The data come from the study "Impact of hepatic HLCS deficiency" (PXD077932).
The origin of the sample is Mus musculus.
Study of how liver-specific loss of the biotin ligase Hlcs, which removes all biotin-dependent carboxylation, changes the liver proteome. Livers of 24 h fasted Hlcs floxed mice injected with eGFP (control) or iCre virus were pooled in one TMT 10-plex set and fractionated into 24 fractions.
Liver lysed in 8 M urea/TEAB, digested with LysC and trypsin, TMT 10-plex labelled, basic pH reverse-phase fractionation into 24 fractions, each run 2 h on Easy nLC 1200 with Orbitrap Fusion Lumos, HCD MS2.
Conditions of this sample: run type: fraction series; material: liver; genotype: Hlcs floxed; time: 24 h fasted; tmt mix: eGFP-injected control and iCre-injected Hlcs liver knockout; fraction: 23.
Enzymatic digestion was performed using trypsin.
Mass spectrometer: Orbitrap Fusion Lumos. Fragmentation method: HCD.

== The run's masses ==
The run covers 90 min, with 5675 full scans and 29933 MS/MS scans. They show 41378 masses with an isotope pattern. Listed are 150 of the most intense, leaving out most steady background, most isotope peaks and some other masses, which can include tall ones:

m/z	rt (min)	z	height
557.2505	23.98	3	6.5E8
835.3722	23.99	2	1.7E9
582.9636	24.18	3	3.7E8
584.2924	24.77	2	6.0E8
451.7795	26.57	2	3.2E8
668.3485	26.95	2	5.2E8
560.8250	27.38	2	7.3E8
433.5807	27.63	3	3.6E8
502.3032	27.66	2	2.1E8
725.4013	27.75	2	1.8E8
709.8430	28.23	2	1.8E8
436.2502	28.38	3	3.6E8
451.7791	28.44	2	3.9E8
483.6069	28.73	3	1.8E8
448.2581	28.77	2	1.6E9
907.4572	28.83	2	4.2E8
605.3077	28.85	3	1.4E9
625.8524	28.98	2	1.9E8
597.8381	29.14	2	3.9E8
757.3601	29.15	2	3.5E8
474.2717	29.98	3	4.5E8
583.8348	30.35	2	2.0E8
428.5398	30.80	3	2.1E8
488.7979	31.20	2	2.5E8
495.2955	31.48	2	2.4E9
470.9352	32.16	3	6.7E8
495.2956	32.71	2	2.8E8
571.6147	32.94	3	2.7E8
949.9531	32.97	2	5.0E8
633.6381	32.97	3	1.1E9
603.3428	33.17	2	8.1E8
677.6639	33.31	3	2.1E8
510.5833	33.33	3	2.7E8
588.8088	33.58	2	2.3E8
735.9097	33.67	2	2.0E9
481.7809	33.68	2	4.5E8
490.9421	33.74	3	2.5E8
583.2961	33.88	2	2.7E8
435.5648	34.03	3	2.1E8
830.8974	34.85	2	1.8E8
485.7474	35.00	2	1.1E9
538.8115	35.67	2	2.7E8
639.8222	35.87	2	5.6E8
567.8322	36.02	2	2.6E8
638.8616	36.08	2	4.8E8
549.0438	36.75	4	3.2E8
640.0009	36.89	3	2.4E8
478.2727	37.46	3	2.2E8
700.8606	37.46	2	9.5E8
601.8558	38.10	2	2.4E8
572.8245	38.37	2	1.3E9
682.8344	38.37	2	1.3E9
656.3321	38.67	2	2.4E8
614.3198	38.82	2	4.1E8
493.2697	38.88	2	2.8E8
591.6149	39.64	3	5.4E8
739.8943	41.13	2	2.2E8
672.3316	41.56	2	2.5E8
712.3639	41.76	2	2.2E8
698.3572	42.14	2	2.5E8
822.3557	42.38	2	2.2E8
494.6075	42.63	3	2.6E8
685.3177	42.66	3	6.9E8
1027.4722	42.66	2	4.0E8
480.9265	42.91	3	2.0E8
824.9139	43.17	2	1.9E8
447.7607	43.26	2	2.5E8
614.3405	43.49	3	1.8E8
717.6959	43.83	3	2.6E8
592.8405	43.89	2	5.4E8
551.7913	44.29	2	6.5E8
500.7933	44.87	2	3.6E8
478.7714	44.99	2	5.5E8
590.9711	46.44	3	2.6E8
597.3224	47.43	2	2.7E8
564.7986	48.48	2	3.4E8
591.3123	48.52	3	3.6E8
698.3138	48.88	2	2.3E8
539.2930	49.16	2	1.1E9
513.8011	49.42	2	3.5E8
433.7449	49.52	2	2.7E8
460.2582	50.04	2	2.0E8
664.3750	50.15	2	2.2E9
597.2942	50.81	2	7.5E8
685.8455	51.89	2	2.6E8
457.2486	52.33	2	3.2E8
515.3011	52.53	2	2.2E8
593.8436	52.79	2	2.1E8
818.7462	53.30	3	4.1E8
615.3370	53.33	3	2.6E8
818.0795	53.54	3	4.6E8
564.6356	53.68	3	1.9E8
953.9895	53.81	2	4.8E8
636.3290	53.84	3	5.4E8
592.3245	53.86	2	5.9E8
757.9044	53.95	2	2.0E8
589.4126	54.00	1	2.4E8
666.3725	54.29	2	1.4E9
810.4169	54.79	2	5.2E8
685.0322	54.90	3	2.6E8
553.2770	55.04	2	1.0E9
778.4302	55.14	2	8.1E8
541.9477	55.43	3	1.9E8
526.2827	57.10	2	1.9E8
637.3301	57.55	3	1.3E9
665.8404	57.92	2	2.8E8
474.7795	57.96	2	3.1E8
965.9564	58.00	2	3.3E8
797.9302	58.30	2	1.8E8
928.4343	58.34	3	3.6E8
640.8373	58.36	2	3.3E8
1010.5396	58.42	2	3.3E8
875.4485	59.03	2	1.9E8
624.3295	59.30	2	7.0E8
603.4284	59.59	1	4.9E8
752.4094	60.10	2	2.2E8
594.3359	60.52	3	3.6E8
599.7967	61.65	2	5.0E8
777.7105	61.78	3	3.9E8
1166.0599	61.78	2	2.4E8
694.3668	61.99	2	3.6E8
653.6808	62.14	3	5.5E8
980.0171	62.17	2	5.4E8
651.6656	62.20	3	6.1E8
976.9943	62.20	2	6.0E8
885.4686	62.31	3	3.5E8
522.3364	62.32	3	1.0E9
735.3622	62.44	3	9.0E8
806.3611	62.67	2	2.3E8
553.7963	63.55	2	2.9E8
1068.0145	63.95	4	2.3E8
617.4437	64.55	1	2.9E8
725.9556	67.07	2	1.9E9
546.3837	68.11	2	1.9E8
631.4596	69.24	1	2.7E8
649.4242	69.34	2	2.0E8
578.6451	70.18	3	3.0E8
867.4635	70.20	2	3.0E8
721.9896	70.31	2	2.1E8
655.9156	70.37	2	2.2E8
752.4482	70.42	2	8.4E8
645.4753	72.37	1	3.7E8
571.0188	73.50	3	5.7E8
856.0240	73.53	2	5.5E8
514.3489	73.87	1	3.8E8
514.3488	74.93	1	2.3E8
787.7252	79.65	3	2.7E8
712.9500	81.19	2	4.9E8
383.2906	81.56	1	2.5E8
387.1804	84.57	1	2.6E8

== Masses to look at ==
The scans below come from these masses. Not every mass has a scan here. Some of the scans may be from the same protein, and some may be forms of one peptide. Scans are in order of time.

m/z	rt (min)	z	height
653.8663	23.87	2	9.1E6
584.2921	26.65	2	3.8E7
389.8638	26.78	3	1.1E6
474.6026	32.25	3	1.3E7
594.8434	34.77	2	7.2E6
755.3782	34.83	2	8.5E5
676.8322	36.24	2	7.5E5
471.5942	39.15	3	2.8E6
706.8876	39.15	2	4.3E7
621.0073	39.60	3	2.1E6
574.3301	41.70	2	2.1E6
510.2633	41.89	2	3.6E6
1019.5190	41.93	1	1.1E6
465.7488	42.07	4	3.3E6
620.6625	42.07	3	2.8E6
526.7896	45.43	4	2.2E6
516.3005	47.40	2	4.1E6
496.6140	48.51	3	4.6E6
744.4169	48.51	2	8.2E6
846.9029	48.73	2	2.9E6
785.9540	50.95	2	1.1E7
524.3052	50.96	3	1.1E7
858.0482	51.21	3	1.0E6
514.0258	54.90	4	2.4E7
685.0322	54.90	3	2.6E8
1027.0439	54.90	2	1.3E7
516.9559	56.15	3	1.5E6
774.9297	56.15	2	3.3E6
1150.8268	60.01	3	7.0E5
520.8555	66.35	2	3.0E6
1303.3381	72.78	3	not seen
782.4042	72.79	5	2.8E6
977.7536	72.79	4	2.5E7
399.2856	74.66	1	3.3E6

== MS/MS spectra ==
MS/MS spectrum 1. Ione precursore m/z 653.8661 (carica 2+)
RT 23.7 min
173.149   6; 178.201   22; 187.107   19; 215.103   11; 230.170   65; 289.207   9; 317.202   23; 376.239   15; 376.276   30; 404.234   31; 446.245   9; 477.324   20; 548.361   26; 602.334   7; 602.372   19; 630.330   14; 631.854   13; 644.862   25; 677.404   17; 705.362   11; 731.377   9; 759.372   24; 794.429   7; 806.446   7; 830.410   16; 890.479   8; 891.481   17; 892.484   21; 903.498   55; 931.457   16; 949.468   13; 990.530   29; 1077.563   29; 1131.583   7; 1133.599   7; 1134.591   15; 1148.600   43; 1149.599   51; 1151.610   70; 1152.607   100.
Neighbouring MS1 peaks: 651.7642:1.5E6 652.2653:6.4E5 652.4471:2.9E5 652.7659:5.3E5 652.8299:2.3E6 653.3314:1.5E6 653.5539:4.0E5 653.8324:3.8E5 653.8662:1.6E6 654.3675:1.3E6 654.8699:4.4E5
Candidates, best first: {"[TMT6plex]-SEGTTPEK[TMT6plex]": "highly likely"}
Protein: Myb-binding protein 1A (Mybbp1a, Q7TPV4)
Assignments: {"whole tag": 230.170, "y1": 376.276, "y7": 990.530, "parent-H2O^2": 644.862, "b1": 317.202, "y3": 602.372, "b7": 931.457, "b5": 705.362, "b2": 446.245, "a1": 289.207}

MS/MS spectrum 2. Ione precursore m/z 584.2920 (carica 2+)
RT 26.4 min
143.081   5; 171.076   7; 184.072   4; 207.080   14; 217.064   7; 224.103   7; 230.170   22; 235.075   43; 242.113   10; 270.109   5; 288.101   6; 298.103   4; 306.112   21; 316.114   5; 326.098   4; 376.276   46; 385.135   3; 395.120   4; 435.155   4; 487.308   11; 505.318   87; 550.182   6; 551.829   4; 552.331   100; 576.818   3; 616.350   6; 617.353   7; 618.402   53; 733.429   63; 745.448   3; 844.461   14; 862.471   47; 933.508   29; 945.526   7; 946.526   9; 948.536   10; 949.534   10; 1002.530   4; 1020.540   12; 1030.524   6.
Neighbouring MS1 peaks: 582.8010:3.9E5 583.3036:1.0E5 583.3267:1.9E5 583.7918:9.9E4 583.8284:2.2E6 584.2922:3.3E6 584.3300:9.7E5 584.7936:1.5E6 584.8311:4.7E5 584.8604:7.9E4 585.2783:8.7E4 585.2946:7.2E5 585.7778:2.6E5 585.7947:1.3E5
Candidates, best first: {"M[Oxidation]SAEDIEK[TMT6plex]": "almost certain"}
Protein: Malignant T-cell-amplified sequence 1 (Mcts1, Q9DB27)
Assignments: {"y2": 505.318, "y4": 733.429, "y3": 618.402, "y5": 862.471, "y1": 376.276, "b2": 235.075, "y6": 933.508, "whole tag": 230.170, "b3": 306.112, "a2": 207.080, "y5-H2O": 844.461, "y7": 1020.540, "y2-H2O": 487.308, "b3-CH4SO": 242.113, "b2-CH4SO": 171.076, "b2-H2O": 217.064, "b3-H2O": 288.101, "b5": 550.182, "int(AED)": 316.114, "b4": 435.155, "int(AED-H2O)": 298.103, "y7-H2O": 1002.530}

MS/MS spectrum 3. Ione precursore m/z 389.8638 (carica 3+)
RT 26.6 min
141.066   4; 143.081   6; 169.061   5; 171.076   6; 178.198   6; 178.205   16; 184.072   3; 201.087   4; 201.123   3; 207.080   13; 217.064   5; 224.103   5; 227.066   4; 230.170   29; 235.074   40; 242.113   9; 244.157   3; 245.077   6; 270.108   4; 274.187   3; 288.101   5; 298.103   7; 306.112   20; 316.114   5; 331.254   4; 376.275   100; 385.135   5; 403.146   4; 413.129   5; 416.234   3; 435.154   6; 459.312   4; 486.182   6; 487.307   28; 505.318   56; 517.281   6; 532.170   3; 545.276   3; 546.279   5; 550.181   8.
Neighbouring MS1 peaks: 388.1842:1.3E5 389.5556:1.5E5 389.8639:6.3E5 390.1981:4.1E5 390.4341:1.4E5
The same neutral mass as scan 2, in a different charge state and at about the same time. The peaks in common include that scan's b2, b3, b4, b5, y1 and y2.
Candidates, best first: {"M[Oxidation]SAEDIEK[TMT6plex]": "almost certain"}
Protein: Malignant T-cell-amplified sequence 1 (Mcts1, Q9DB27)
Assignments: {"y1": 376.275, "y2": 505.318, "b2": 235.074, "whole tag": 230.170, "y2-H2O": 487.307, "b3": 306.112, "a2": 207.080, "b3-CH4SO": 242.113, "b5": 550.181, "int(AED-H2O)": 298.103, "b4": 435.154, "b2-CH4SO": 171.076, "b5-CH4SO": 486.182, "int(ED)": 245.077, "int(AED)": 316.114, "b2-H2O": 217.064, "b3-H2O": 288.101, "int(ED-H2O)": 227.066, "int(SAED)": 403.146, "int(AE)": 201.087, "b5-H2O": 532.170, "y2-H2O^2": 244.157}

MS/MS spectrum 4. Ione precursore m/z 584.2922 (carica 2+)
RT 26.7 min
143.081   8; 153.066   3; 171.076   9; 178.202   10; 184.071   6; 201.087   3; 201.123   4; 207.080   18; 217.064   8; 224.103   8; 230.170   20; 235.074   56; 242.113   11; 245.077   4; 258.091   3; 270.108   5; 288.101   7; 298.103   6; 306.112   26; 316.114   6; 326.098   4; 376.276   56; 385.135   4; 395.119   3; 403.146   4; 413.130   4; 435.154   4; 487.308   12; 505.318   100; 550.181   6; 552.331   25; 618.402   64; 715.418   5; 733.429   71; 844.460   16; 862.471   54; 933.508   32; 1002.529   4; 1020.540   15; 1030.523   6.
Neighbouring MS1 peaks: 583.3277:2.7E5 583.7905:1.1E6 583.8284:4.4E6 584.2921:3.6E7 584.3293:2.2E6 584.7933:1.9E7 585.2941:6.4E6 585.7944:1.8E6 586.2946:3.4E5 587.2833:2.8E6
Same neutral mass as scan 3, at another charge and at about the same time. The peaks in common include that scan's b2, b3, b4, b5, y1 and y2.
Candidates, best first: {"M[Oxidation]SAEDIEK[TMT6plex]": "almost certain"}
Protein: Malignant T-cell-amplified sequence 1 (Mcts1, Q9DB27)
Assignments: {"y2": 505.318, "y4": 733.429, "y3": 618.402, "b2": 235.074, "y1": 376.276, "y5": 862.471, "y6": 933.508, "b3": 306.112, "whole tag": 230.170, "a2": 207.080, "y5-H2O": 844.460, "y7": 1020.540, "y2-H2O": 487.308, "b3-CH4SO": 242.113, "b2-CH4SO": 171.076, "b2-H2O": 217.064, "b3-H2O": 288.101, "int(AED)": 316.114, "int(AED-H2O)": 298.103, "b5": 550.181, "y4-H2O": 715.418, "b4": 435.154, "int(ED)": 245.077, "int(SAED)": 403.146, "y7-H2O": 1002.529, "int(AE)": 201.087}

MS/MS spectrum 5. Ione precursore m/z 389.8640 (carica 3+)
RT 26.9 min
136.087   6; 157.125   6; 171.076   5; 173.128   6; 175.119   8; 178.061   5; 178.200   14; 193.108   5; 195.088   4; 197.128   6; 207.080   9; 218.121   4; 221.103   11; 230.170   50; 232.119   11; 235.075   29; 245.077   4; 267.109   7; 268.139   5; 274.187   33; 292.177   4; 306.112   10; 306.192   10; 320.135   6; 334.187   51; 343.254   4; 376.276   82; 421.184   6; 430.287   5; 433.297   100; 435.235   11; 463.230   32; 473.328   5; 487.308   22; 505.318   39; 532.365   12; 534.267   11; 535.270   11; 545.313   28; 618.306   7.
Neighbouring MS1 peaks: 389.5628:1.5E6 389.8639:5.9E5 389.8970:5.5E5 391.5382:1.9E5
Same neutral mass as scan 4, at another charge and at about the same time. The peaks in common include that scan's b2, b3, y1 and y2.
Candidates, best first: {"M[Oxidation]SAEDIEK[TMT6plex]": "almost certain"}
Protein: Malignant T-cell-amplified sequence 1 (Mcts1, Q9DB27)
Assignments: {"y1": 376.276, "whole tag": 230.170, "y2": 505.318, "b2": 235.075, "y2-H2O": 487.308, "b3": 306.112, "a2": 207.080, "b2-CH4SO": 171.076}

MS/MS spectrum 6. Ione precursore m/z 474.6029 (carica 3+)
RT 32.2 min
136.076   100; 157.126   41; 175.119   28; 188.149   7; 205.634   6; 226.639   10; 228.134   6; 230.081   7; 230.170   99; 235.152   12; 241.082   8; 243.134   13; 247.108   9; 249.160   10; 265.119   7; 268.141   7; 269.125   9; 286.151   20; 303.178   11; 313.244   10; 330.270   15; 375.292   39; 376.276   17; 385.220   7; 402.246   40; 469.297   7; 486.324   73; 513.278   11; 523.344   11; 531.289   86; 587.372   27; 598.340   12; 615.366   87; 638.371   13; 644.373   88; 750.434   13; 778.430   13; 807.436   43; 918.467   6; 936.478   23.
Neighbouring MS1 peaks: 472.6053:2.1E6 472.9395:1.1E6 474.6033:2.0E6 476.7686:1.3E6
Candidates, best first: {"K[TMT6plex]QEYLEVQR": "highly likely"}
Protein: Hepatocyte growth factor-regulated tyrosine kinase substrate (Hgs, Q99LI8)
Assignments: {"immonium Y": 136.076, "whole tag": 230.170, "y5": 644.373, "b3": 615.366, "y4": 531.289, "b2": 486.324, "y6": 807.436, "y3": 402.246, "y1": 175.119, "a3": 587.372, "y7": 936.478, "y2-NH3": 286.151, "a1": 330.270, "b4": 778.430, "int(LE)": 243.134, "a4": 750.434, "b2-NH3^2": 235.152, "b3-NH3": 598.340, "y2": 303.178, "y4-H2O": 513.278, "y3-NH3": 385.220, "b2-NH3": 469.297, "y7-H2O": 918.467, "int(VQ)": 228.134}

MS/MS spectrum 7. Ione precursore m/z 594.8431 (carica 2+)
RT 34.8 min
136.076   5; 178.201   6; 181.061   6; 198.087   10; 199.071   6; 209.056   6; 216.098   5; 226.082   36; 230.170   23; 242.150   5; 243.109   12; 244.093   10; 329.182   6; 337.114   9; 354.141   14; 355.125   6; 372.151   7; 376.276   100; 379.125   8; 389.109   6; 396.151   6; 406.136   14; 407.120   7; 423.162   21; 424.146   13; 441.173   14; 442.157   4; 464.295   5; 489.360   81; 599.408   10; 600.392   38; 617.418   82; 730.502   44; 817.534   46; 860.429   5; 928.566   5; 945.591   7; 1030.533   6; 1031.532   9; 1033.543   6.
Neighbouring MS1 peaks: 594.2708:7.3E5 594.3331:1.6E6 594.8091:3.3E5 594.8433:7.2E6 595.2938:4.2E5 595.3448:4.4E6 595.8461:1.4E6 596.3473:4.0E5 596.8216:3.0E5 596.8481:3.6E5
Candidates, best first: {"ENQSLQIK[TMT6plex]": "almost certain"}
Protein: Early endosome antigen 1 (Eea1, Q8BL66)
Assignments: {"y1": 376.276, "y3": 617.418, "y2": 489.360, "y5": 817.534, "y4": 730.502, "y3-NH3": 600.392, "b2-H2O": 226.082, "whole tag": 230.170, "b3-H2O": 354.141, "b4-H2O": 441.173, "int(NQ)": 243.109, "y3-H2O": 599.408, "b2": 244.093, "b3": 372.151, "y6": 945.591, "int(QSL)": 329.182, "b3-NH3": 355.125, "y6-NH3": 928.566, "y6-H2O^2": 464.295, "a2": 216.098, "int(LQ)": 242.150, "b4-NH3": 442.157}

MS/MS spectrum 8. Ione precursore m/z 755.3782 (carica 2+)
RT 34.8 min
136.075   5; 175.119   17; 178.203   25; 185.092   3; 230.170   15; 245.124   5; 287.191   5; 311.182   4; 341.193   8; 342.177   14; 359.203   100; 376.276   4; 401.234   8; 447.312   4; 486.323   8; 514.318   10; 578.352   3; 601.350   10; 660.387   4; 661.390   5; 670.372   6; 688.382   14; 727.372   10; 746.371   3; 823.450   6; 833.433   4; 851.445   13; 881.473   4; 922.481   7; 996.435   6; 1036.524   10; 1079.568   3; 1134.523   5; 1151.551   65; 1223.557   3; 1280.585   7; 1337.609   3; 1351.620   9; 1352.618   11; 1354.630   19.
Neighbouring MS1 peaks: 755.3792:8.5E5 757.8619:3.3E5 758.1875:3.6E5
Candidates, best first: {"[TMT6plex]-GGGISSYANDPSR": "almost certain"}
Protein: Ectonucleoside triphosphate diphosphohydrolase 2 (Entpd2, O55026)
Assignments: {"y3": 359.203, "b10": 1151.551, "y1": 175.119, "whole tag": 230.170, "b6": 688.382, "y3-NH3": 342.177, "b7": 851.445, "b4": 514.318, "b9": 1036.524, "b5": 601.350, "b3": 401.234, "y3-H2O": 341.193, "a4": 486.323, "b8": 922.481, "b6-H2O": 670.372, "y9": 996.435, "a7": 823.450, "immonium Y": 136.075, "b1": 287.191, "b10-NH3": 1134.523, "y2-NH3": 245.124, "a6": 660.387, "b7-H2O": 833.433, "int(PS)": 185.092, "parent-H2O^2": 746.371, "y12": 1223.557}

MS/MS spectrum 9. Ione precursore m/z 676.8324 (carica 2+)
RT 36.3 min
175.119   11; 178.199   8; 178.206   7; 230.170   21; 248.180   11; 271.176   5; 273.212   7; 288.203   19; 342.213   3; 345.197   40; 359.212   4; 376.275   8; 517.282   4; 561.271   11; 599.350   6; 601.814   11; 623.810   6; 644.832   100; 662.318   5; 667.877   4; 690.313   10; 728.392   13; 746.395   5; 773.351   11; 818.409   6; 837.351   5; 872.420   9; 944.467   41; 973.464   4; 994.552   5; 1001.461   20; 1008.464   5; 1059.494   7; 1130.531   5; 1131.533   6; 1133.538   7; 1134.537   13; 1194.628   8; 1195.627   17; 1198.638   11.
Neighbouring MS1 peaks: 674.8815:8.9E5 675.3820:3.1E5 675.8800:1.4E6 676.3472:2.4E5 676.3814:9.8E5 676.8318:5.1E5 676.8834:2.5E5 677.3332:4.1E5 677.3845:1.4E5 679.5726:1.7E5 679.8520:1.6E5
Candidates, best first: {"[TMT6plex]-N[Deamidated]TDEM[Oxidation]VELR": "almost certain"}
Protein: Heterogeneous nuclear ribonucleoprotein K (Hnrnpk, P61979)
Assignments: {"parent-CH4SO^2": 644.832, "y8-CH4SO": 944.467, "b1": 345.197, "whole tag": 230.170, "b7-CH4SO": 1001.461, "y2": 288.203, "y6-CH4SO": 728.392, "y1": 175.119, "b5-CH4SO": 773.351, "b3": 561.271, "b4": 690.313, "b6-CH4SO": 872.420, "y5-CH4SO": 599.350, "y8": 1008.464, "y2-NH3": 271.176, "a4": 662.318, "b5": 837.351}

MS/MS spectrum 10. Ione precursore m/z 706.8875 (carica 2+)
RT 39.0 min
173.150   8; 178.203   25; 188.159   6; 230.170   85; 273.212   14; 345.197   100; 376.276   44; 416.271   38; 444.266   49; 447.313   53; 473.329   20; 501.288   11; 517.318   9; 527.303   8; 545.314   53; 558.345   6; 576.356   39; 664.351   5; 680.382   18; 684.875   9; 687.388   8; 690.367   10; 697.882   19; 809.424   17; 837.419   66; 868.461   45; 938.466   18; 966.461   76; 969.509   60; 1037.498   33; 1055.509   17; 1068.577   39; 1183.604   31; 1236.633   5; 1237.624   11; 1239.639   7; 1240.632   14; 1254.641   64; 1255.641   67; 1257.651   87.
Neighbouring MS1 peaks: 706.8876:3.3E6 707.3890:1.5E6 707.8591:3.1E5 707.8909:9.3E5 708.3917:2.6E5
Candidates, best first: {"[TMT6plex]-DVTYEEAK[TMT6plex]": "almost certain"}
Protein: Ras-related protein Rab-14 (Rab14, Q91V41)
Assignments: {"b1": 345.197, "whole tag": 230.170, "b6": 966.461, "b5": 837.419, "y6": 969.509, "y2": 447.313, "b3": 545.314, "b2": 444.266, "y5": 868.461, "y1": 376.276, "y3": 576.356, "y7": 1068.577, "a2": 416.271, "b7": 1037.498, "parent-H2O^2": 697.882, "a6": 938.466, "a5": 809.424, "b4-H2O": 690.367, "a3": 517.318, "b3-H2O": 527.303, "y4-H2O": 687.388, "y3-H2O": 558.345}

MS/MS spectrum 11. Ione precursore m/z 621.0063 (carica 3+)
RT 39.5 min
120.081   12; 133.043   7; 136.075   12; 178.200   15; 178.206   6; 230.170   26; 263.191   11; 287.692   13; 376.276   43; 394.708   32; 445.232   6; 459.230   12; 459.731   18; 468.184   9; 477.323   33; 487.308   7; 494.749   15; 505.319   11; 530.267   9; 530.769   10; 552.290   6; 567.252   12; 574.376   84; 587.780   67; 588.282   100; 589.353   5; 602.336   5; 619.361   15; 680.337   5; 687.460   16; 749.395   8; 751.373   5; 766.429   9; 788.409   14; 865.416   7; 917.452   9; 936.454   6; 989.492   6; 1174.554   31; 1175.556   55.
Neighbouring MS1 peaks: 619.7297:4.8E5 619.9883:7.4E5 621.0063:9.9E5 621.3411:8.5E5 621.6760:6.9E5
Candidates, best first: {"[TMT6plex]-RSAEDEAADLPTK[TMT6plex]": "almost certain"}
Protein: PEST proteolytic signal-containing nuclear protein (Pcnp, Q6P8I4)
Assignments: {"y3": 574.376, "b9^2": 587.780, "y1": 376.276, "y2": 477.323, "b5^2": 394.708, "b9": 1174.554, "whole tag": 230.170, "y4": 687.460, "b7^2": 494.749, "b5": 788.409, "y3^2": 287.692, "b6^2": 459.230, "b8^2+i": 530.769, "b8^2": 530.267, "b6": 917.452}

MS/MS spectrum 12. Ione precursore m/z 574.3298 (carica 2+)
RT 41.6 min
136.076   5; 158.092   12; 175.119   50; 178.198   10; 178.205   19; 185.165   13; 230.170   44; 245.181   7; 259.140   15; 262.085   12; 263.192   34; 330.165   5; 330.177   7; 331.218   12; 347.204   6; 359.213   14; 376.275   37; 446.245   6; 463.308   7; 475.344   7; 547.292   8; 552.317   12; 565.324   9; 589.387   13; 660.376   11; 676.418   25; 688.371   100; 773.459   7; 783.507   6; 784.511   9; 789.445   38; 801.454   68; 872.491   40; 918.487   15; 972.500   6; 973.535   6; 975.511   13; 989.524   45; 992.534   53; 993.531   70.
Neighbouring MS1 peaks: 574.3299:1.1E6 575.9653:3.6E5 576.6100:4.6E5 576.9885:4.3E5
Candidates, best first: {"[TMT6plex]-ESELLATR": "almost certain"}
Protein: Early endosome antigen 1 (Eea1, Q8BL66)
Assignments: {"b4": 688.371, "b5": 801.454, "y1": 175.119, "whole tag": 230.170, "b6": 872.491, "y7": 789.445, "y2-NH3": 259.140, "b1": 359.213, "y1-NH3": 158.092, "a1": 331.218, "a4": 660.376, "parent-H2O^2": 565.324, "a3": 547.292, "y3-NH3": 330.177, "a5": 773.459, "b7": 973.535, "b2": 446.245, "y3": 347.204, "int(SEL)": 330.165}

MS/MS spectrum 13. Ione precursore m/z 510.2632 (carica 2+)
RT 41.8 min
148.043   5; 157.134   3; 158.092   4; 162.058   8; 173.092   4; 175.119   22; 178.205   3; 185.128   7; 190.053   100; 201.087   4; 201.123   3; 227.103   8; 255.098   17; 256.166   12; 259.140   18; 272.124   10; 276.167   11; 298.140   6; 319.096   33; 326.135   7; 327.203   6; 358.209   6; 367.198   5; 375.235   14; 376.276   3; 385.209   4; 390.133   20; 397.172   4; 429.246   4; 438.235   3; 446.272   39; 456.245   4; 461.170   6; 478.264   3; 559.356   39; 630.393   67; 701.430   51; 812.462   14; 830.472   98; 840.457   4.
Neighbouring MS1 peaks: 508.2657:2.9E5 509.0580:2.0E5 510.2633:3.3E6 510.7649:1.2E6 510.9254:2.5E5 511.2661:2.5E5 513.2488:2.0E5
Candidates, best first: {"[Acetyl]-M[Oxidation]EAALAVTR": "almost certain"}
Protein: Trans-L-3-hydroxyproline dehydratase (L3hypdh, Q9CXA2)
Assignments: {"b1": 190.053, "y8": 830.472, "y6": 630.393, "y7": 701.430, "y5": 559.356, "y4": 446.272, "b2": 319.096, "y1": 175.119, "b3": 390.133, "y2-NH3": 259.140, "b2-CH4SO": 255.098, "y8-H2O": 812.462, "y3": 375.235, "int(AAL)": 256.166, "y2": 276.167, "int(EAA)": 272.124, "a1": 162.058, "b3-CH4SO": 326.135, "int(AL)": 185.128, "b4": 461.170, "y3-NH3": 358.209, "int(AALA)": 327.203, "y1-NH3": 158.092, "int(EAAL)": 385.209, "int(EA)": 201.087, "b4-CH4SO": 397.172, "int(EA-CO)": 173.092, "y4-NH3": 429.246, "int(AL-CO)": 157.134, "int(VT)": 201.123, "parent-CH4SO^2": 478.264}

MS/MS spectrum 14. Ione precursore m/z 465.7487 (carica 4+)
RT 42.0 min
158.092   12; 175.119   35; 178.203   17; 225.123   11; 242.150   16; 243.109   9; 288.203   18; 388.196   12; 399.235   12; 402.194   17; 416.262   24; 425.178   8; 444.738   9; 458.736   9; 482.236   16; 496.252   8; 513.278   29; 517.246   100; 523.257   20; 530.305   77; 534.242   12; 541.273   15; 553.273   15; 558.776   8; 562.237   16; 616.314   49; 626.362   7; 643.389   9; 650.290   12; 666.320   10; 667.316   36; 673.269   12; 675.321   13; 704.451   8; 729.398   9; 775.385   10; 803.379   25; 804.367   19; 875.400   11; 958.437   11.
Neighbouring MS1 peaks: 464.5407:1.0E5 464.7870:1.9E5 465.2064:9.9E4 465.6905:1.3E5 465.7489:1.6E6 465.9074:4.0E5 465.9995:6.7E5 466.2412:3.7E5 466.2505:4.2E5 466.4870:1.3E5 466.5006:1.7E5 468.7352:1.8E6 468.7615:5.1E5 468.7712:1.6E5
Candidates, best first: {"LQSEHAHLEATINQLR": "almost certain"}
Protein: Early endosome antigen 1 (Eea1, Q8BL66)
Assignments: {"y4": 530.305, "y1": 175.119, "y4-NH3": 513.278, "b7": 803.379, "y3": 416.262, "b9^2": 523.257, "y2": 288.203, "b7^2": 402.194, "b2": 242.150, "y1-NH3": 158.092, "y3-NH3": 399.235, "b2-NH3": 225.123, "a7": 775.385, "b6": 666.320, "y5": 643.389, "int(NQ)": 243.109, "b8^2": 458.736, "int(SEHA)": 425.178, "b10^2": 558.776, "y5-NH3": 626.362}

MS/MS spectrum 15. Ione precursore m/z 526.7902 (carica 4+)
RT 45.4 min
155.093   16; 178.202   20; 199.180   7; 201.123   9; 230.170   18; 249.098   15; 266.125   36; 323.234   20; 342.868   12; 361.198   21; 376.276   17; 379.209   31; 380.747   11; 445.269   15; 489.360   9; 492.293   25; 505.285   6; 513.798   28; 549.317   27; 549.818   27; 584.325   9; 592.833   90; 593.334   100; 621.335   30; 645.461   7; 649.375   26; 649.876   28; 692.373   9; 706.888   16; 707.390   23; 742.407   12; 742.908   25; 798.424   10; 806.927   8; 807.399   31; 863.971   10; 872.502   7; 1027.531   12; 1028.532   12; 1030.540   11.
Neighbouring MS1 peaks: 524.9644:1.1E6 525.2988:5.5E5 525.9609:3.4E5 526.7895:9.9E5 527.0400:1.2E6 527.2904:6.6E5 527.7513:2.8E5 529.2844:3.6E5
Candidates, best first: {"HQLLEADISAHEDRLK[TMT6plex]": "almost certain"}
Protein: Spectrin alpha chain, non-erythrocytic 1 (Sptan1, P16546)
Assignments: {"y8^2+i": 593.334, "y8^2": 592.833, "b2": 266.125, "b3": 379.209, "b7": 807.399, "b5": 621.335, "y6^2": 513.798, "y9^2+i": 649.876, "y7^2+i": 549.818, "y7^2": 549.317, "y9^2": 649.375, "b4": 492.293, "y10^2+i": 707.390, "b3-H2O": 361.198, "y3^2": 323.234, "whole tag": 230.170, "y1": 376.276, "y10^2": 706.888, "b2-NH3": 249.098, "y5^2": 445.269, "y6^3": 342.868, "y11^2": 742.407, "y4^2": 380.747, "y2": 489.360, "y8-NH3^2": 584.325, "int(IS)": 201.123, "b6": 692.373, "y12^2": 806.927, "y5-NH3": 872.502, "y3": 645.461, "y6-NH3^2": 505.285}

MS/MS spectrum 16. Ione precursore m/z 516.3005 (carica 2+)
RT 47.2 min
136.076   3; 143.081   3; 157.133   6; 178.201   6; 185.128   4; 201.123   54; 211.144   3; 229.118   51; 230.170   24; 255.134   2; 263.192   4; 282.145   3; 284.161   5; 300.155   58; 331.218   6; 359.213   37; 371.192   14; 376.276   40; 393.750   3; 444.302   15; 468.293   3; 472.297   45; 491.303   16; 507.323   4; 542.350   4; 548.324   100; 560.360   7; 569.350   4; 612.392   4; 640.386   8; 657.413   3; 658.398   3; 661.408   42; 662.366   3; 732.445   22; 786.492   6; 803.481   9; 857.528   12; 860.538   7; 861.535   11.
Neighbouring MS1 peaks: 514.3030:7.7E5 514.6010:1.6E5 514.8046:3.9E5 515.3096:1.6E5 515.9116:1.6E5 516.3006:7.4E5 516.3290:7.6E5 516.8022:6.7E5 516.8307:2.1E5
Candidates, best first: {"DLAALGDK[TMT6plex]": "almost certain"}
Protein: Spectrin alpha chain, non-erythrocytic 1 (Sptan1, P16546)
Assignments: {"y3": 548.324, "b3": 300.155, "a2": 201.123, "b2": 229.118, "y4": 661.408, "y1": 376.276, "whole tag": 230.170, "y5": 732.445, "y2": 491.303, "b4": 371.192, "y6": 803.481, "int(LA-CO)": 157.133, "int(LA)": 185.128, "b3-H2O": 282.145, "int(AA)": 143.081}

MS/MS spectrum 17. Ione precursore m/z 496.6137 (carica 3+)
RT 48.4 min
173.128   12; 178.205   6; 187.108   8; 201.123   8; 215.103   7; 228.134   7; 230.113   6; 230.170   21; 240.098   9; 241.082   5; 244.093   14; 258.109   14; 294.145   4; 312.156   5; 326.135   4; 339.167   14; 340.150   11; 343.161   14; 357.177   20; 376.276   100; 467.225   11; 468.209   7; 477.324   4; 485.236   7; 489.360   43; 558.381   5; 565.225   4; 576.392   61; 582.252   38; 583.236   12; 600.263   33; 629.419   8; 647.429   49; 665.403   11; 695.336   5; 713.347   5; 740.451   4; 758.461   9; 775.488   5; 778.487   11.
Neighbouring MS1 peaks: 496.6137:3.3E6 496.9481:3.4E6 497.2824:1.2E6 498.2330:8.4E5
Candidates, best first: {"QEVQDLQASLK[TMT6plex]": "almost certain"}
Protein: Early endosome antigen 1 (Eea1, Q8BL66)
Assignments: {"y1": 376.276, "y3": 576.392, "y4": 647.429, "y2": 489.360, "b5-H2O": 582.252, "b5": 600.263, "whole tag": 230.170, "b3": 357.177, "int(VQD)": 343.161, "b2": 258.109, "int(QD)": 244.093, "b3-H2O": 339.167, "b5-NH3": 583.236, "int(SL-CO)": 173.128, "b4-H2O": 467.225, "b3-NH3": 340.150, "b2-H2O": 240.098, "y5-NH3": 758.461, "int(SL)": 201.123, "y4-H2O": 629.419, "int(VQ)": 228.134, "b4": 485.236, "b4-NH3": 468.209, "a2": 230.113, "b6-H2O": 695.336, "b6": 713.347, "b2-NH3": 241.082, "y5": 775.488, "y3-H2O": 558.381}

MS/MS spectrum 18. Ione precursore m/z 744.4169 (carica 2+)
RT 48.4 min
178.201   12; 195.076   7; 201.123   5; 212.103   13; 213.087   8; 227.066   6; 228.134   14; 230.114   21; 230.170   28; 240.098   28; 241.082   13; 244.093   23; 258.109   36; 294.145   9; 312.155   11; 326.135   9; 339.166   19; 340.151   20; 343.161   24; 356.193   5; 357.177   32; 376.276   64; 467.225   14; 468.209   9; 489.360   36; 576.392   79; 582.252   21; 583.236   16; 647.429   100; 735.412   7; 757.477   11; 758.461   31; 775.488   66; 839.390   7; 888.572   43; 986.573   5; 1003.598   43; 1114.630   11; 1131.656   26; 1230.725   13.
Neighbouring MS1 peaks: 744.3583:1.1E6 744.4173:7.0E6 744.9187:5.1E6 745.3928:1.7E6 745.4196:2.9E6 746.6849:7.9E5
The same neutral mass as scan 17, in a different charge state and at about the same time. Recurring here: that scan's b2, b3, y1, y2, y3, y4 and y5.
Candidates, best first: {"QEVQDLQASLK[TMT6plex]": "almost certain"}
Protein: Early endosome antigen 1 (Eea1, Q8BL66)
Assignments: {"y4": 647.429, "y3": 576.392, "y5": 775.488, "y1": 376.276, "y6": 888.572, "y7": 1003.598, "y2": 489.360, "b2": 258.109, "b3": 357.177, "y5-NH3": 758.461, "b2-H2O": 240.098, "whole tag": 230.170, "y8": 1131.656, "int(VQD)": 343.161, "int(QD)": 244.093, "a2": 230.114, "b5-H2O": 582.252, "b3-NH3": 340.151, "b3-H2O": 339.166, "b5-NH3": 583.236, "int(VQ)": 228.134, "b4-H2O": 467.225, "y9": 1230.725, "b2-NH3": 241.082, "y8-NH3": 1114.630, "y5-H2O": 757.477, "b4-NH3": 468.209, "parent-H2O^2": 735.412, "y7-NH3": 986.573, "int(SL)": 201.123}

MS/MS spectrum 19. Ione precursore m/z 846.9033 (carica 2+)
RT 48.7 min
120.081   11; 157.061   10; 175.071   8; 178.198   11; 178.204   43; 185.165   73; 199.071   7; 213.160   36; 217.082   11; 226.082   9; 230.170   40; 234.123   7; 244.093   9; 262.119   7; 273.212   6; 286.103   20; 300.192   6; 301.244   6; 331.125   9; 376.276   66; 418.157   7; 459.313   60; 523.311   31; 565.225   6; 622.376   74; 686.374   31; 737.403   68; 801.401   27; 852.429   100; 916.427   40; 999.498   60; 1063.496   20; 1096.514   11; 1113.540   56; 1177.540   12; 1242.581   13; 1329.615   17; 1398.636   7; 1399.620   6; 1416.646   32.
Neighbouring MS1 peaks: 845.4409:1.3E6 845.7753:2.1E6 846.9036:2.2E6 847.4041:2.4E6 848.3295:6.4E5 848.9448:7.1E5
Candidates, best first: {"LVSSENFDDYM[Oxidation]K[TMT6plex]": "almost certain"}
Protein: Fatty acid-binding protein, adipocyte (Fabp4, P04117)
Assignments: {"y5-CH4SO": 852.429, "y3-CH4SO": 622.376, "a2": 185.165, "y4-CH4SO": 737.403, "y1": 376.276, "y6-CH4SO": 999.498, "y2-CH4SO": 459.313, "y7-CH4SO": 1113.540, "whole tag": 230.170, "y5": 916.427, "b2": 213.160, "y10-CH4SO": 1416.646, "y3": 686.374, "y2": 523.311, "y4": 801.401, "y6": 1063.496, "y9-CH4SO": 1329.615, "y8-CH4SO": 1242.581, "y7": 1177.540, "immonium F": 120.081, "int(SEN)": 331.125, "int(SSEN)": 418.157, "b3": 300.192}

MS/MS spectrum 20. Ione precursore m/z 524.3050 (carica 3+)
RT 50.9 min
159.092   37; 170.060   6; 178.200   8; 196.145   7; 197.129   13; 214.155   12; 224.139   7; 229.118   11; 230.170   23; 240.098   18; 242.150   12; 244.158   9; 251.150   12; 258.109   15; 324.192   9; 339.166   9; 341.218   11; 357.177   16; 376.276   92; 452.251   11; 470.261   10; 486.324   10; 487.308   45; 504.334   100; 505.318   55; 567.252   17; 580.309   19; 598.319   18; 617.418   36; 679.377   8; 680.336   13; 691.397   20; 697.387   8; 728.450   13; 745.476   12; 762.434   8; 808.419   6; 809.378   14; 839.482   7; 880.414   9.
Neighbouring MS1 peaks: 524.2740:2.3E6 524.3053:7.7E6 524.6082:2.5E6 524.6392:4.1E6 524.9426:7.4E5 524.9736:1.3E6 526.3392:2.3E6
Candidates, best first: {"QLVEQVEQIQK[TMT6plex]": "almost certain"}
Protein: Transmembrane emp24 domain-containing protein 9 (Tmed9, Q99KF1)
Assignments: {"y2": 504.334, "y1": 376.276, "y2-NH3": 487.308, "y3": 617.418, "whole tag": 230.170, "b5-H2O": 580.309, "b5": 598.319, "int(EQ-H2O)": 240.098, "int(VEQ)": 357.177, "int(EQ)": 258.109, "y4-NH3": 728.450, "a2": 214.155, "y4": 745.476, "b2": 242.150, "int(VE)": 229.118, "b3": 341.218, "b4-H2O": 452.251, "y2-H2O": 486.324, "b4": 470.261, "y2-NH3^2": 244.158, "int(VEQ-H2O)": 339.166, "b3-NH3": 324.192, "b6": 697.387, "b6-H2O": 679.377, "b2-H2O": 224.139, "b7-H2O": 808.419}

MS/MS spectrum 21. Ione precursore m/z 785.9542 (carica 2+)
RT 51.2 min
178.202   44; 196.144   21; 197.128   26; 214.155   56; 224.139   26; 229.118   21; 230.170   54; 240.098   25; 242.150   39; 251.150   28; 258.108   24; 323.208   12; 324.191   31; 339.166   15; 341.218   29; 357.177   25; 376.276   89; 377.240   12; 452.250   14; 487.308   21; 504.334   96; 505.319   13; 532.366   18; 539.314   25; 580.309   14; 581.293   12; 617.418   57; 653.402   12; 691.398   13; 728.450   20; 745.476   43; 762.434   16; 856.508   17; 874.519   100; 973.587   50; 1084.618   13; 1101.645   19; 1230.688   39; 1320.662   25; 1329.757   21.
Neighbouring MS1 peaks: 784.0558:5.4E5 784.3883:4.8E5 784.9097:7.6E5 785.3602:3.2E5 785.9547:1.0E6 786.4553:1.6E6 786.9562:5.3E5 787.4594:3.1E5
Same neutral mass as scan 20, at another charge and at about the same time. The peaks in common include scan 20's b2, b3, y1, y2, y3 and y4.
Candidates, best first: {"QLVEQVEQIQK[TMT6plex]": "almost certain"}
Protein: Transmembrane emp24 domain-containing protein 9 (Tmed9, Q99KF1)
Assignments: {"y5": 874.519, "y2": 504.334, "y1": 376.276, "y3": 617.418, "a2": 214.155, "whole tag": 230.170, "y6": 973.587, "y4": 745.476, "y8": 1230.688, "b2": 242.150, "b3-NH3": 324.191, "b3": 341.218, "b2-H2O": 224.139, "int(VEQ)": 357.177, "int(EQ-H2O)": 240.098, "int(EQ)": 258.108, "y9": 1329.757, "y2-NH3": 487.308, "int(VE)": 229.118, "y4-NH3": 728.450, "y7": 1101.645, "y5-H2O": 856.508, "int(VEQ-H2O)": 339.166, "b4-H2O": 452.250, "b5-H2O": 580.309, "y7-NH3": 1084.618, "b3-H2O": 323.208, "b5-NH3": 581.293}

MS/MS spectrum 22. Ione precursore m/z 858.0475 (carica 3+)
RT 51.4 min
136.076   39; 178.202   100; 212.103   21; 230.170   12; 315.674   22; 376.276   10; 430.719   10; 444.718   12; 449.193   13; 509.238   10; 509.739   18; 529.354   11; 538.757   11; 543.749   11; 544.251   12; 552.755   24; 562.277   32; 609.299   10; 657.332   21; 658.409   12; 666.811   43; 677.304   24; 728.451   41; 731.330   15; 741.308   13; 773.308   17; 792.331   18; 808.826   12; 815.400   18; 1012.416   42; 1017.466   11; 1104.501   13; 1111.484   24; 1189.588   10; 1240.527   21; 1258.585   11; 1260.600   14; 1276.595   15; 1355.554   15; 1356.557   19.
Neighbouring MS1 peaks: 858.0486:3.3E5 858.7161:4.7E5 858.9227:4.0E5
Candidates, best first: {"[TMT6plex]-REDEEESLN[Deamidated]EVGYDDIGGC[Carbamidomethyl]R": "almost certain"}
Protein: Transitional endoplasmic reticulum ATPase (Vcp, Q01853)
Assignments: {"b9^2": 666.811, "y9": 1012.416, "immonium Y": 136.076, "y5": 562.277, "y6": 677.304, "b7^2": 552.755, "y10": 1111.484, "b3^2": 315.674, "y11": 1240.527, "y12+i": 1356.557, "y7": 792.331, "y12": 1355.554, "b10^2": 731.330, "y4": 449.193, "b7": 1104.501, "whole tag": 230.170, "b5^2": 444.718, "b7-H2O^2+i": 544.251, "b6": 1017.466, "b7-H2O^2": 543.749, "b8^2": 609.299, "b6^2": 509.238}

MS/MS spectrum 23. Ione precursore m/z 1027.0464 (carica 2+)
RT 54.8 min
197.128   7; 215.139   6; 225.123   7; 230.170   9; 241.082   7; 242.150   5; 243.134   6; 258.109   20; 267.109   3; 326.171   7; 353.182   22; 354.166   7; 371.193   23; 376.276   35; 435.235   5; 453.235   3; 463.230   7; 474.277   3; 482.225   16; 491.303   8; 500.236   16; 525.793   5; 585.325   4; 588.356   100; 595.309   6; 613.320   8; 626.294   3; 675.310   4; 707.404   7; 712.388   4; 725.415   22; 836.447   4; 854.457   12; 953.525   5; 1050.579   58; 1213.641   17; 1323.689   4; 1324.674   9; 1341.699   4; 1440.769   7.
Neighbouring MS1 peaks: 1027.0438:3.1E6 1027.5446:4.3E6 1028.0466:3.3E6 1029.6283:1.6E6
Candidates, best first: {"ELQELVQYPVEHPDK[TMT6plex]": "almost certain"}
Protein: Transitional endoplasmic reticulum ATPase (Vcp, Q01853)
Assignments: {"y3": 588.356, "y7": 1050.579, "y1": 376.276, "b3": 371.193, "b3-H2O": 353.182, "y4": 725.415, "int(QE)": 258.109, "y8": 1213.641, "b4-H2O": 482.225, "b4": 500.236, "y5": 854.457, "y9-NH3": 1324.674, "whole tag": 230.170, "b5": 613.320, "y2": 491.303, "b3-NH3": 354.166, "int(PV)": 197.128, "y4-H2O": 707.404, "int(PVE)": 326.171, "int(PVEH)": 463.230, "y10": 1440.769, "b2-H2O": 225.123, "b2": 243.134, "a2": 215.139, "b5-H2O": 595.309, "int(LQ)": 242.150, "y7^2": 525.793, "y6": 953.525, "y5-H2O": 836.447, "y9": 1341.699, "a5": 585.325, "y9-H2O": 1323.689, "int(PVEHPD)": 675.310, "b6": 712.388, "int(EH)": 267.109, "y2-NH3": 474.277}

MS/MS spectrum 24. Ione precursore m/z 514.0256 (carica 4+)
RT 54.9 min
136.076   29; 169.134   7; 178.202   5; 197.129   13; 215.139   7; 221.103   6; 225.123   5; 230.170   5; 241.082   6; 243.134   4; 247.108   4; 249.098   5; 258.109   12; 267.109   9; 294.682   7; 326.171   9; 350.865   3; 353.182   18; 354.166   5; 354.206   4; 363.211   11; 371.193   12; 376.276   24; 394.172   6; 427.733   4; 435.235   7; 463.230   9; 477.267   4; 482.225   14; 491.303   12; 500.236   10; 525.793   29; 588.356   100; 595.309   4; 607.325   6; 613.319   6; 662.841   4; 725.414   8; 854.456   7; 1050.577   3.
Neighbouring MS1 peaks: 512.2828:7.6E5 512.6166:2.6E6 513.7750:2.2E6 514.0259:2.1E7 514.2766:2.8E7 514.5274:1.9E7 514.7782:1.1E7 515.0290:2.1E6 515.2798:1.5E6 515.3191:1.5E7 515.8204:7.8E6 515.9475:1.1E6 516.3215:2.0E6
The same neutral mass as scan 23, at another charge and at about the same time. Shared peaks include that scan's b5, y1, y2, y3, y4, y5, y7 and y7^2.
Candidates, best first: {"ELQELVQYPVEHPDK[TMT6plex]": "almost certain"}
Protein: Transitional endoplasmic reticulum ATPase (Vcp, Q01853)
Assignments: {"y3": 588.356, "immonium Y": 136.076, "y7^2": 525.793, "y1": 376.276, "b3-H2O": 353.182, "b4-H2O": 482.225, "int(PV)": 197.129, "int(QE)": 258.109, "y2": 491.303, "b3": 371.193, "y4^2": 363.211, "b4": 500.236, "int(EH)": 267.109, "int(PVE)": 326.171, "int(PVEH)": 463.230, "y4": 725.414, "int(PV-CO)": 169.134, "a2": 215.139, "y3^2": 294.682, "y5": 854.456, "y8^2": 607.325, "b5": 613.319, "int(EH-H2O)": 249.098, "whole tag": 230.170, "b2-H2O": 225.123, "b3-NH3": 354.166, "b2": 243.134, "y4-H2O^2": 354.206, "y5^2": 427.733, "y6^2": 477.267, "b5-H2O": 595.309, "y9-NH3^2": 662.841, "y7": 1050.577, "y7^3": 350.865}

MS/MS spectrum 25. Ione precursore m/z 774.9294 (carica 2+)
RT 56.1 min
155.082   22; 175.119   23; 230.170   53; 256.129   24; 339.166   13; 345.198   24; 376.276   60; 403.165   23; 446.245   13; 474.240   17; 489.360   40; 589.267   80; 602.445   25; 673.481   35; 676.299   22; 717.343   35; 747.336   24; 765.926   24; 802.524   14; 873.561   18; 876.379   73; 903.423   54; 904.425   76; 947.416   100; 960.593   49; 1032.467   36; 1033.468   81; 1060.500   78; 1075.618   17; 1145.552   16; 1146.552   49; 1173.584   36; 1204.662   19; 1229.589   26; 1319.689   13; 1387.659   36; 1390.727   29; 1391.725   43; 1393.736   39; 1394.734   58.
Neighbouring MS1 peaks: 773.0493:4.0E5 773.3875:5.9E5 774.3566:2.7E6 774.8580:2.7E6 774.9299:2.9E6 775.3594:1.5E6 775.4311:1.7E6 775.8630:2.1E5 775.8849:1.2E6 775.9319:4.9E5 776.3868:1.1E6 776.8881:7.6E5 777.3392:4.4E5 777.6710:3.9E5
Candidates, best first: {"[TMT6plex]-DEDSAEALLK[TMT6plex]": "almost certain"}
Protein: Spectrin alpha chain, non-erythrocytic 1 (Sptan1, P16546)
Assignments: {"b7": 947.416, "b3": 589.267, "b8": 1060.500, "b6": 876.379, "y1": 376.276, "whole tag": 230.170, "y7": 960.593, "y2": 489.360, "b9": 1173.584, "y4": 673.481, "y3": 602.445, "b1": 345.198, "b5": 747.336, "parent-H2O^2": 765.926, "b4": 676.299, "y9": 1204.662, "y6": 873.561, "y8": 1075.618, "b2": 474.240, "y5": 802.524, "a2": 446.245}

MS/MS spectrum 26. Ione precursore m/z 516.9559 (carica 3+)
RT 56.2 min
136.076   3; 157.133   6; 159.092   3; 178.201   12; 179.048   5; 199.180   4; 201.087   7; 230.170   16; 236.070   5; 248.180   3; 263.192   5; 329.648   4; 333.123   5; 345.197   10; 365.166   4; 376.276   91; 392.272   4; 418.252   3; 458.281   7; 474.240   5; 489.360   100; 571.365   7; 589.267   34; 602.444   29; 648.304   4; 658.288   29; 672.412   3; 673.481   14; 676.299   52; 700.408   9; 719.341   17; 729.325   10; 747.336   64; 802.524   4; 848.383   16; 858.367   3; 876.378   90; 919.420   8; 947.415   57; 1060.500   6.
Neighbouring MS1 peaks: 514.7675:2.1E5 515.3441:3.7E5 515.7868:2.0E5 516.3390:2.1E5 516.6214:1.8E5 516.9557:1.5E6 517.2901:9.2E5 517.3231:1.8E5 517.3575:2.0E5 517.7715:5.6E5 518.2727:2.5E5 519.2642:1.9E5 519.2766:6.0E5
The same neutral mass as scan 25, at another charge and at about the same time. The peaks in common include scan 25's b6, b7, b8, y1, y2, y3, y4 and y5.
Candidates, best first: {"[TMT6plex]-DEDSAEALLK[TMT6plex]": "almost certain"}
Protein: Spectrin alpha chain, non-erythrocytic 1 (Sptan1, P16546)
Assignments: {"y2": 489.360, "y1": 376.276, "b6": 876.378, "b5": 747.336, "b7": 947.415, "b4": 676.299, "b3": 589.267, "y3": 602.444, "b4-H2O": 658.288, "a5": 719.341, "whole tag": 230.170, "a6": 848.383, "y4": 673.481, "b1": 345.197, "b5-H2O": 729.325, "a7": 919.420, "int(AE)": 201.087, "b8": 1060.500, "b2": 474.240, "a4": 648.304, "y5": 802.524, "b6-H2O": 858.367}

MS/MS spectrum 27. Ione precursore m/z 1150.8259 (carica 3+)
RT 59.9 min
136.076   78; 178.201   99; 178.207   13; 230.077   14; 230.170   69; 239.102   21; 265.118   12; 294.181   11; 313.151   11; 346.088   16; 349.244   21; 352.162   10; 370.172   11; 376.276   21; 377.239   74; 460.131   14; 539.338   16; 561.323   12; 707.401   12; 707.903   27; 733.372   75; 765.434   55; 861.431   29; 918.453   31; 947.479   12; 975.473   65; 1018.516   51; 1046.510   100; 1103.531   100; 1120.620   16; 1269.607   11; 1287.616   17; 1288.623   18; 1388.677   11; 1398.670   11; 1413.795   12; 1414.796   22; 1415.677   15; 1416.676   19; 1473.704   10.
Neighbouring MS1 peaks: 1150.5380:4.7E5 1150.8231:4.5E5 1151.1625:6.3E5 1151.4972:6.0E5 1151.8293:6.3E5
Candidates, best first: {"[TMT6plex]-FPSGN[Deamidated]QGGAGPSQGSGGGTGGSVYTEDNDDDLYG": "highly likely"}
Protein: Transitional endoplasmic reticulum ATPase (Vcp, Q01853)
Assignments: {"b9": 1046.510, "b10": 1103.531, "immonium Y": 136.076, "b5": 733.372, "b1": 377.239, "whole tag": 230.170, "b8": 975.473, "a9": 1018.516, "b7": 918.453, "b6": 861.431, "a1": 349.244, "y2": 239.102, "b13+i": 1416.676, "b12+i": 1288.623, "b12": 1287.616, "int(DDD)": 346.088, "b13": 1415.677, "int(DN)": 230.077, "int(DNDD)": 460.131, "int(YT)": 265.118, "b3": 561.323, "a8": 947.479, "int(PSQ)": 313.151, "b12-H2O": 1269.607, "int(GPSQ)": 370.172}

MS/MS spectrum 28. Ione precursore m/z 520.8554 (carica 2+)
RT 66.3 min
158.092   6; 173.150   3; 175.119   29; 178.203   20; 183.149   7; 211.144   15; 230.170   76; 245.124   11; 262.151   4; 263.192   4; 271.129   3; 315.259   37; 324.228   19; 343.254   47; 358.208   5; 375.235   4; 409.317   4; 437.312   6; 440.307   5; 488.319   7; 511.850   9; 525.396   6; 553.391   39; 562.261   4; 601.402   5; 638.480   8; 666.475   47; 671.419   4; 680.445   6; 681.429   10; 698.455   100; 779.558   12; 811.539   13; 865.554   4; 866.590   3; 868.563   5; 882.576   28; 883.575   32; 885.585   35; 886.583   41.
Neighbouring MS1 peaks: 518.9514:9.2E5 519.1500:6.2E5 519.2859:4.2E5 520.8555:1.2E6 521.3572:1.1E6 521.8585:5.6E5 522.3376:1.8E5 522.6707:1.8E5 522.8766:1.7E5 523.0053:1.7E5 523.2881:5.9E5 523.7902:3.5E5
Candidates, best first: {"[TMT6plex]-LPLLLSR": "almost certain"}
Protein: Cytosolic purine 5'-nucleotidase (Nt5c2, Q3V1L4)
Assignments: {"y6": 698.455, "whole tag": 230.170, "b1": 343.254, "b4": 666.475, "b3": 553.391, "a1": 315.259, "y1": 175.119, "int(PLL)": 324.228, "int(PL)": 211.144, "b5": 779.558, "y2-NH3": 245.124, "y6-NH3": 681.429, "parent-H2O^2": 511.850, "a4": 638.480, "int(PL-CO)": 183.149, "y4": 488.319, "a3": 525.396, "y1-NH3": 158.092, "y6-H2O": 680.445, "int(PLLL)": 437.312, "y5": 601.402, "y3-NH3": 358.208, "b2": 440.307, "y2": 262.151, "y3": 375.235, "b6": 866.590}

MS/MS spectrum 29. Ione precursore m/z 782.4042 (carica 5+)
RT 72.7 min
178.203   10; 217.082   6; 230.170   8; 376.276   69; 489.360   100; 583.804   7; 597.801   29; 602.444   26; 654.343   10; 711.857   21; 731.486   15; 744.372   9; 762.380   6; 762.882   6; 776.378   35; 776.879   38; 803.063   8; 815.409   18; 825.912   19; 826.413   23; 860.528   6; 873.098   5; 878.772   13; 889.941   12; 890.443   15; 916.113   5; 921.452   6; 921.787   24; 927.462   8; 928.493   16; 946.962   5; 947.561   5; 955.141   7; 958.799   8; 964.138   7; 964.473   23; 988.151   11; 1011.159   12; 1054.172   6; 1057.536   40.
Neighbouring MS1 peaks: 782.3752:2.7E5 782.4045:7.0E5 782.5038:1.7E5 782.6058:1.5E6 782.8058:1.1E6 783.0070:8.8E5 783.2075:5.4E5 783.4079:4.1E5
Candidates, best first: {"[TMT6plex]-EQQEAIEHIDEVQNEIDRLNEQASEEILK[TMT6plex]": "almost certain"}
Protein: Protein SET (Set, Q9EQU5)
Assignments: {"y2": 489.360, "y1": 376.276, "b7": 1057.536, "b11^2+i": 776.879, "b11^2": 776.378, "b8^2": 597.801, "y3": 602.444, "b12^2+i": 826.413, "b10^2": 711.857, "b12^2": 825.912, "b5": 815.409, "b6": 928.493, "b13^2+i": 890.443, "y4": 731.486, "b13^2": 889.941, "b9^2": 654.343, "b4": 744.372, "whole tag": 230.170, "b22^3": 964.138, "b21^3": 921.452, "int(SE)": 217.082, "y5": 860.528, "y6": 947.561, "b14^2": 946.962}

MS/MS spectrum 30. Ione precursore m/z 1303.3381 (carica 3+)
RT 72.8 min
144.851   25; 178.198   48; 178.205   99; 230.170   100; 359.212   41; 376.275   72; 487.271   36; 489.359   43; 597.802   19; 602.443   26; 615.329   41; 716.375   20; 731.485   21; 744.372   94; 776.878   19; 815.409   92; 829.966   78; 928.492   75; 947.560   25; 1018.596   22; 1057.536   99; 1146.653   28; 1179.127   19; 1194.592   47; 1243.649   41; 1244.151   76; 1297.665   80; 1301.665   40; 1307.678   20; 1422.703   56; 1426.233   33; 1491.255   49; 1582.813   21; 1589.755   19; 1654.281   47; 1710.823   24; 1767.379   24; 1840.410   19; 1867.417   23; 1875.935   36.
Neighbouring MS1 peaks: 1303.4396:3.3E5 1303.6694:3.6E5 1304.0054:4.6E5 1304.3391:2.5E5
The same neutral mass as scan 29, at another charge and at about the same time. Shared peaks include scan 29's b6, b7, b8^2, y1, y2, y3, y4 and y6.
Candidates, best first: {"[TMT6plex]-EQQEAIEHIDEVQNEIDRLNEQASEEILK[TMT6plex]": "almost certain"}
Protein: Protein SET (Set, Q9EQU5)
Assignments: {"whole tag": 230.170, "b7": 1057.536, "b4": 744.372, "b5": 815.409, "parent-NH3^3": 1297.665, "y12^2": 829.966, "y19^2+i": 1244.151, "b6": 928.492, "y1": 376.275, "b10": 1422.703, "b8": 1194.592, "y2": 489.359, "b1": 359.212, "b3": 615.329, "y19^2": 1243.649, "b2": 487.271, "y22^2": 1426.233, "y8": 1146.653, "y3": 602.443, "y6": 947.560, "y7": 1018.596, "y25^2": 1582.813, "y4": 731.485, "b9": 1307.678, "a4": 716.375, "b8^2": 597.802, "y18^2": 1179.127}

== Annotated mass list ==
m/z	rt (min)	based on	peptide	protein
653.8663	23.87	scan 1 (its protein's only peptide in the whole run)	[TMT6plex]-SEGTTPEK[TMT6plex]	Mybbp1a (rests on one peptide)
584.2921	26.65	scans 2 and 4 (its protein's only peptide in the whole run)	M[Oxidation]SAEDIEK[TMT6plex]	Mcts1 (rests on one peptide)
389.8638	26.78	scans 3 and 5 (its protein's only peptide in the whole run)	M[Oxidation]SAEDIEK[TMT6plex]	Mcts1 (rests on one peptide)
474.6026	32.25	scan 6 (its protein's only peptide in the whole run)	K[TMT6plex]QEYLEVQR	Hgs (rests on one peptide)
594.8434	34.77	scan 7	ENQSLQIK[TMT6plex]	Eea1
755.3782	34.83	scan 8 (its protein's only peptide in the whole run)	[TMT6plex]-GGGISSYANDPSR	Entpd2 (rests on one peptide)
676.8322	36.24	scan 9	[TMT6plex]-N[Deamidated]TDEM[Oxidation]VELR	Hnrnpk
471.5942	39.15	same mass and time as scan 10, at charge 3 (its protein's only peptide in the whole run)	[TMT6plex]-DVTYEEAK[TMT6plex]	Rab14 (rests on one peptide)
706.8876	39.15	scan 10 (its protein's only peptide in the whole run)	[TMT6plex]-DVTYEEAK[TMT6plex]	Rab14 (rests on one peptide)
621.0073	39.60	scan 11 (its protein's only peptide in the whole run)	[TMT6plex]-RSAEDEAADLPTK[TMT6plex]	Pcnp (rests on one peptide)
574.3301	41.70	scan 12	[TMT6plex]-ESELLATR	Eea1
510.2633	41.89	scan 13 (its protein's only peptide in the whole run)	[Acetyl]-M[Oxidation]EAALAVTR	L3hypdh (rests on one peptide)
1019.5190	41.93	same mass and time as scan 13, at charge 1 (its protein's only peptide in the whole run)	[Acetyl]-M[Oxidation]EAALAVTR	L3hypdh (rests on one peptide)
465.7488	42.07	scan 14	LQSEHAHLEATINQLR	Eea1
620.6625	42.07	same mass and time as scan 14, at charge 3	LQSEHAHLEATINQLR	Eea1
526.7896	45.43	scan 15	HQLLEADISAHEDRLK[TMT6plex]	Sptan1
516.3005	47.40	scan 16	DLAALGDK[TMT6plex]	Sptan1
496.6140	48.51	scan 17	QEVQDLQASLK[TMT6plex]	Eea1
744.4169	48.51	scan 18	QEVQDLQASLK[TMT6plex]	Eea1
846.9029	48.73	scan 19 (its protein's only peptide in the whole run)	LVSSENFDDYM[Oxidation]K[TMT6plex]	Fabp4 (rests on one peptide)
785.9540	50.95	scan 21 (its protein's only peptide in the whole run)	QLVEQVEQIQK[TMT6plex]	Tmed9 (rests on one peptide)
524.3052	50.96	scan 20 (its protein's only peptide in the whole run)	QLVEQVEQIQK[TMT6plex]	Tmed9 (rests on one peptide)
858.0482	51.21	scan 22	[TMT6plex]-REDEEESLN[Deamidated]EVGYDDIGGC[Carbamidomethyl]R	Vcp
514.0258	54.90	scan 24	ELQELVQYPVEHPDK[TMT6plex]	Vcp
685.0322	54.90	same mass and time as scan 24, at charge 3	ELQELVQYPVEHPDK[TMT6plex]	Vcp
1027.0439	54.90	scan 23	ELQELVQYPVEHPDK[TMT6plex]	Vcp
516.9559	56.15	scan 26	[TMT6plex]-DEDSAEALLK[TMT6plex]	Sptan1
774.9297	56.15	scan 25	[TMT6plex]-DEDSAEALLK[TMT6plex]	Sptan1
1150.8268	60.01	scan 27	[TMT6plex]-FPSGN[Deamidated]QGGAGPSQGSGGGTGGSVYTEDNDDDLYG	Vcp
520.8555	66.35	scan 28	[TMT6plex]-LPLLLSR	Nt5c2
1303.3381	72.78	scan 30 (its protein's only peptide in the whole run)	[TMT6plex]-EQQEAIEHIDEVQNEIDRLNEQASEEILK[TMT6plex]	Set (rests on one peptide)
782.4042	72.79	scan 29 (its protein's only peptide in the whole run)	[TMT6plex]-EQQEAIEHIDEVQNEIDRLNEQASEEILK[TMT6plex]	Set (rests on one peptide)
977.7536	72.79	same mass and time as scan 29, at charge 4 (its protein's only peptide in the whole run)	[TMT6plex]-EQQEAIEHIDEVQNEIDRLNEQASEEILK[TMT6plex]	Set (rests on one peptide)
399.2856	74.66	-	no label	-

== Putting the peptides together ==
- Scans 7, 12, 14, 17 and 18: 4 peptides of Early endosome antigen 1 (Eea1, Q8BL66). These scans cover residues 90-100, 258-273, 1039-1046 and 1333-1340 of its 1411 residues.
- Scans 15, 16, 25 and 26: 3 peptides of Spectrin alpha chain, non-erythrocytic 1 (Sptan1, P16546). These scans cover residues 921-930, 1281-1288 and 1700-1715 of its 2472 residues.
- Scans 22, 23, 24 and 27: 3 peptides of Transitional endoplasmic reticulum ATPase (Vcp, Q01853). These scans cover residues 191-210, 488-502 and 773-806 of its 806 residues.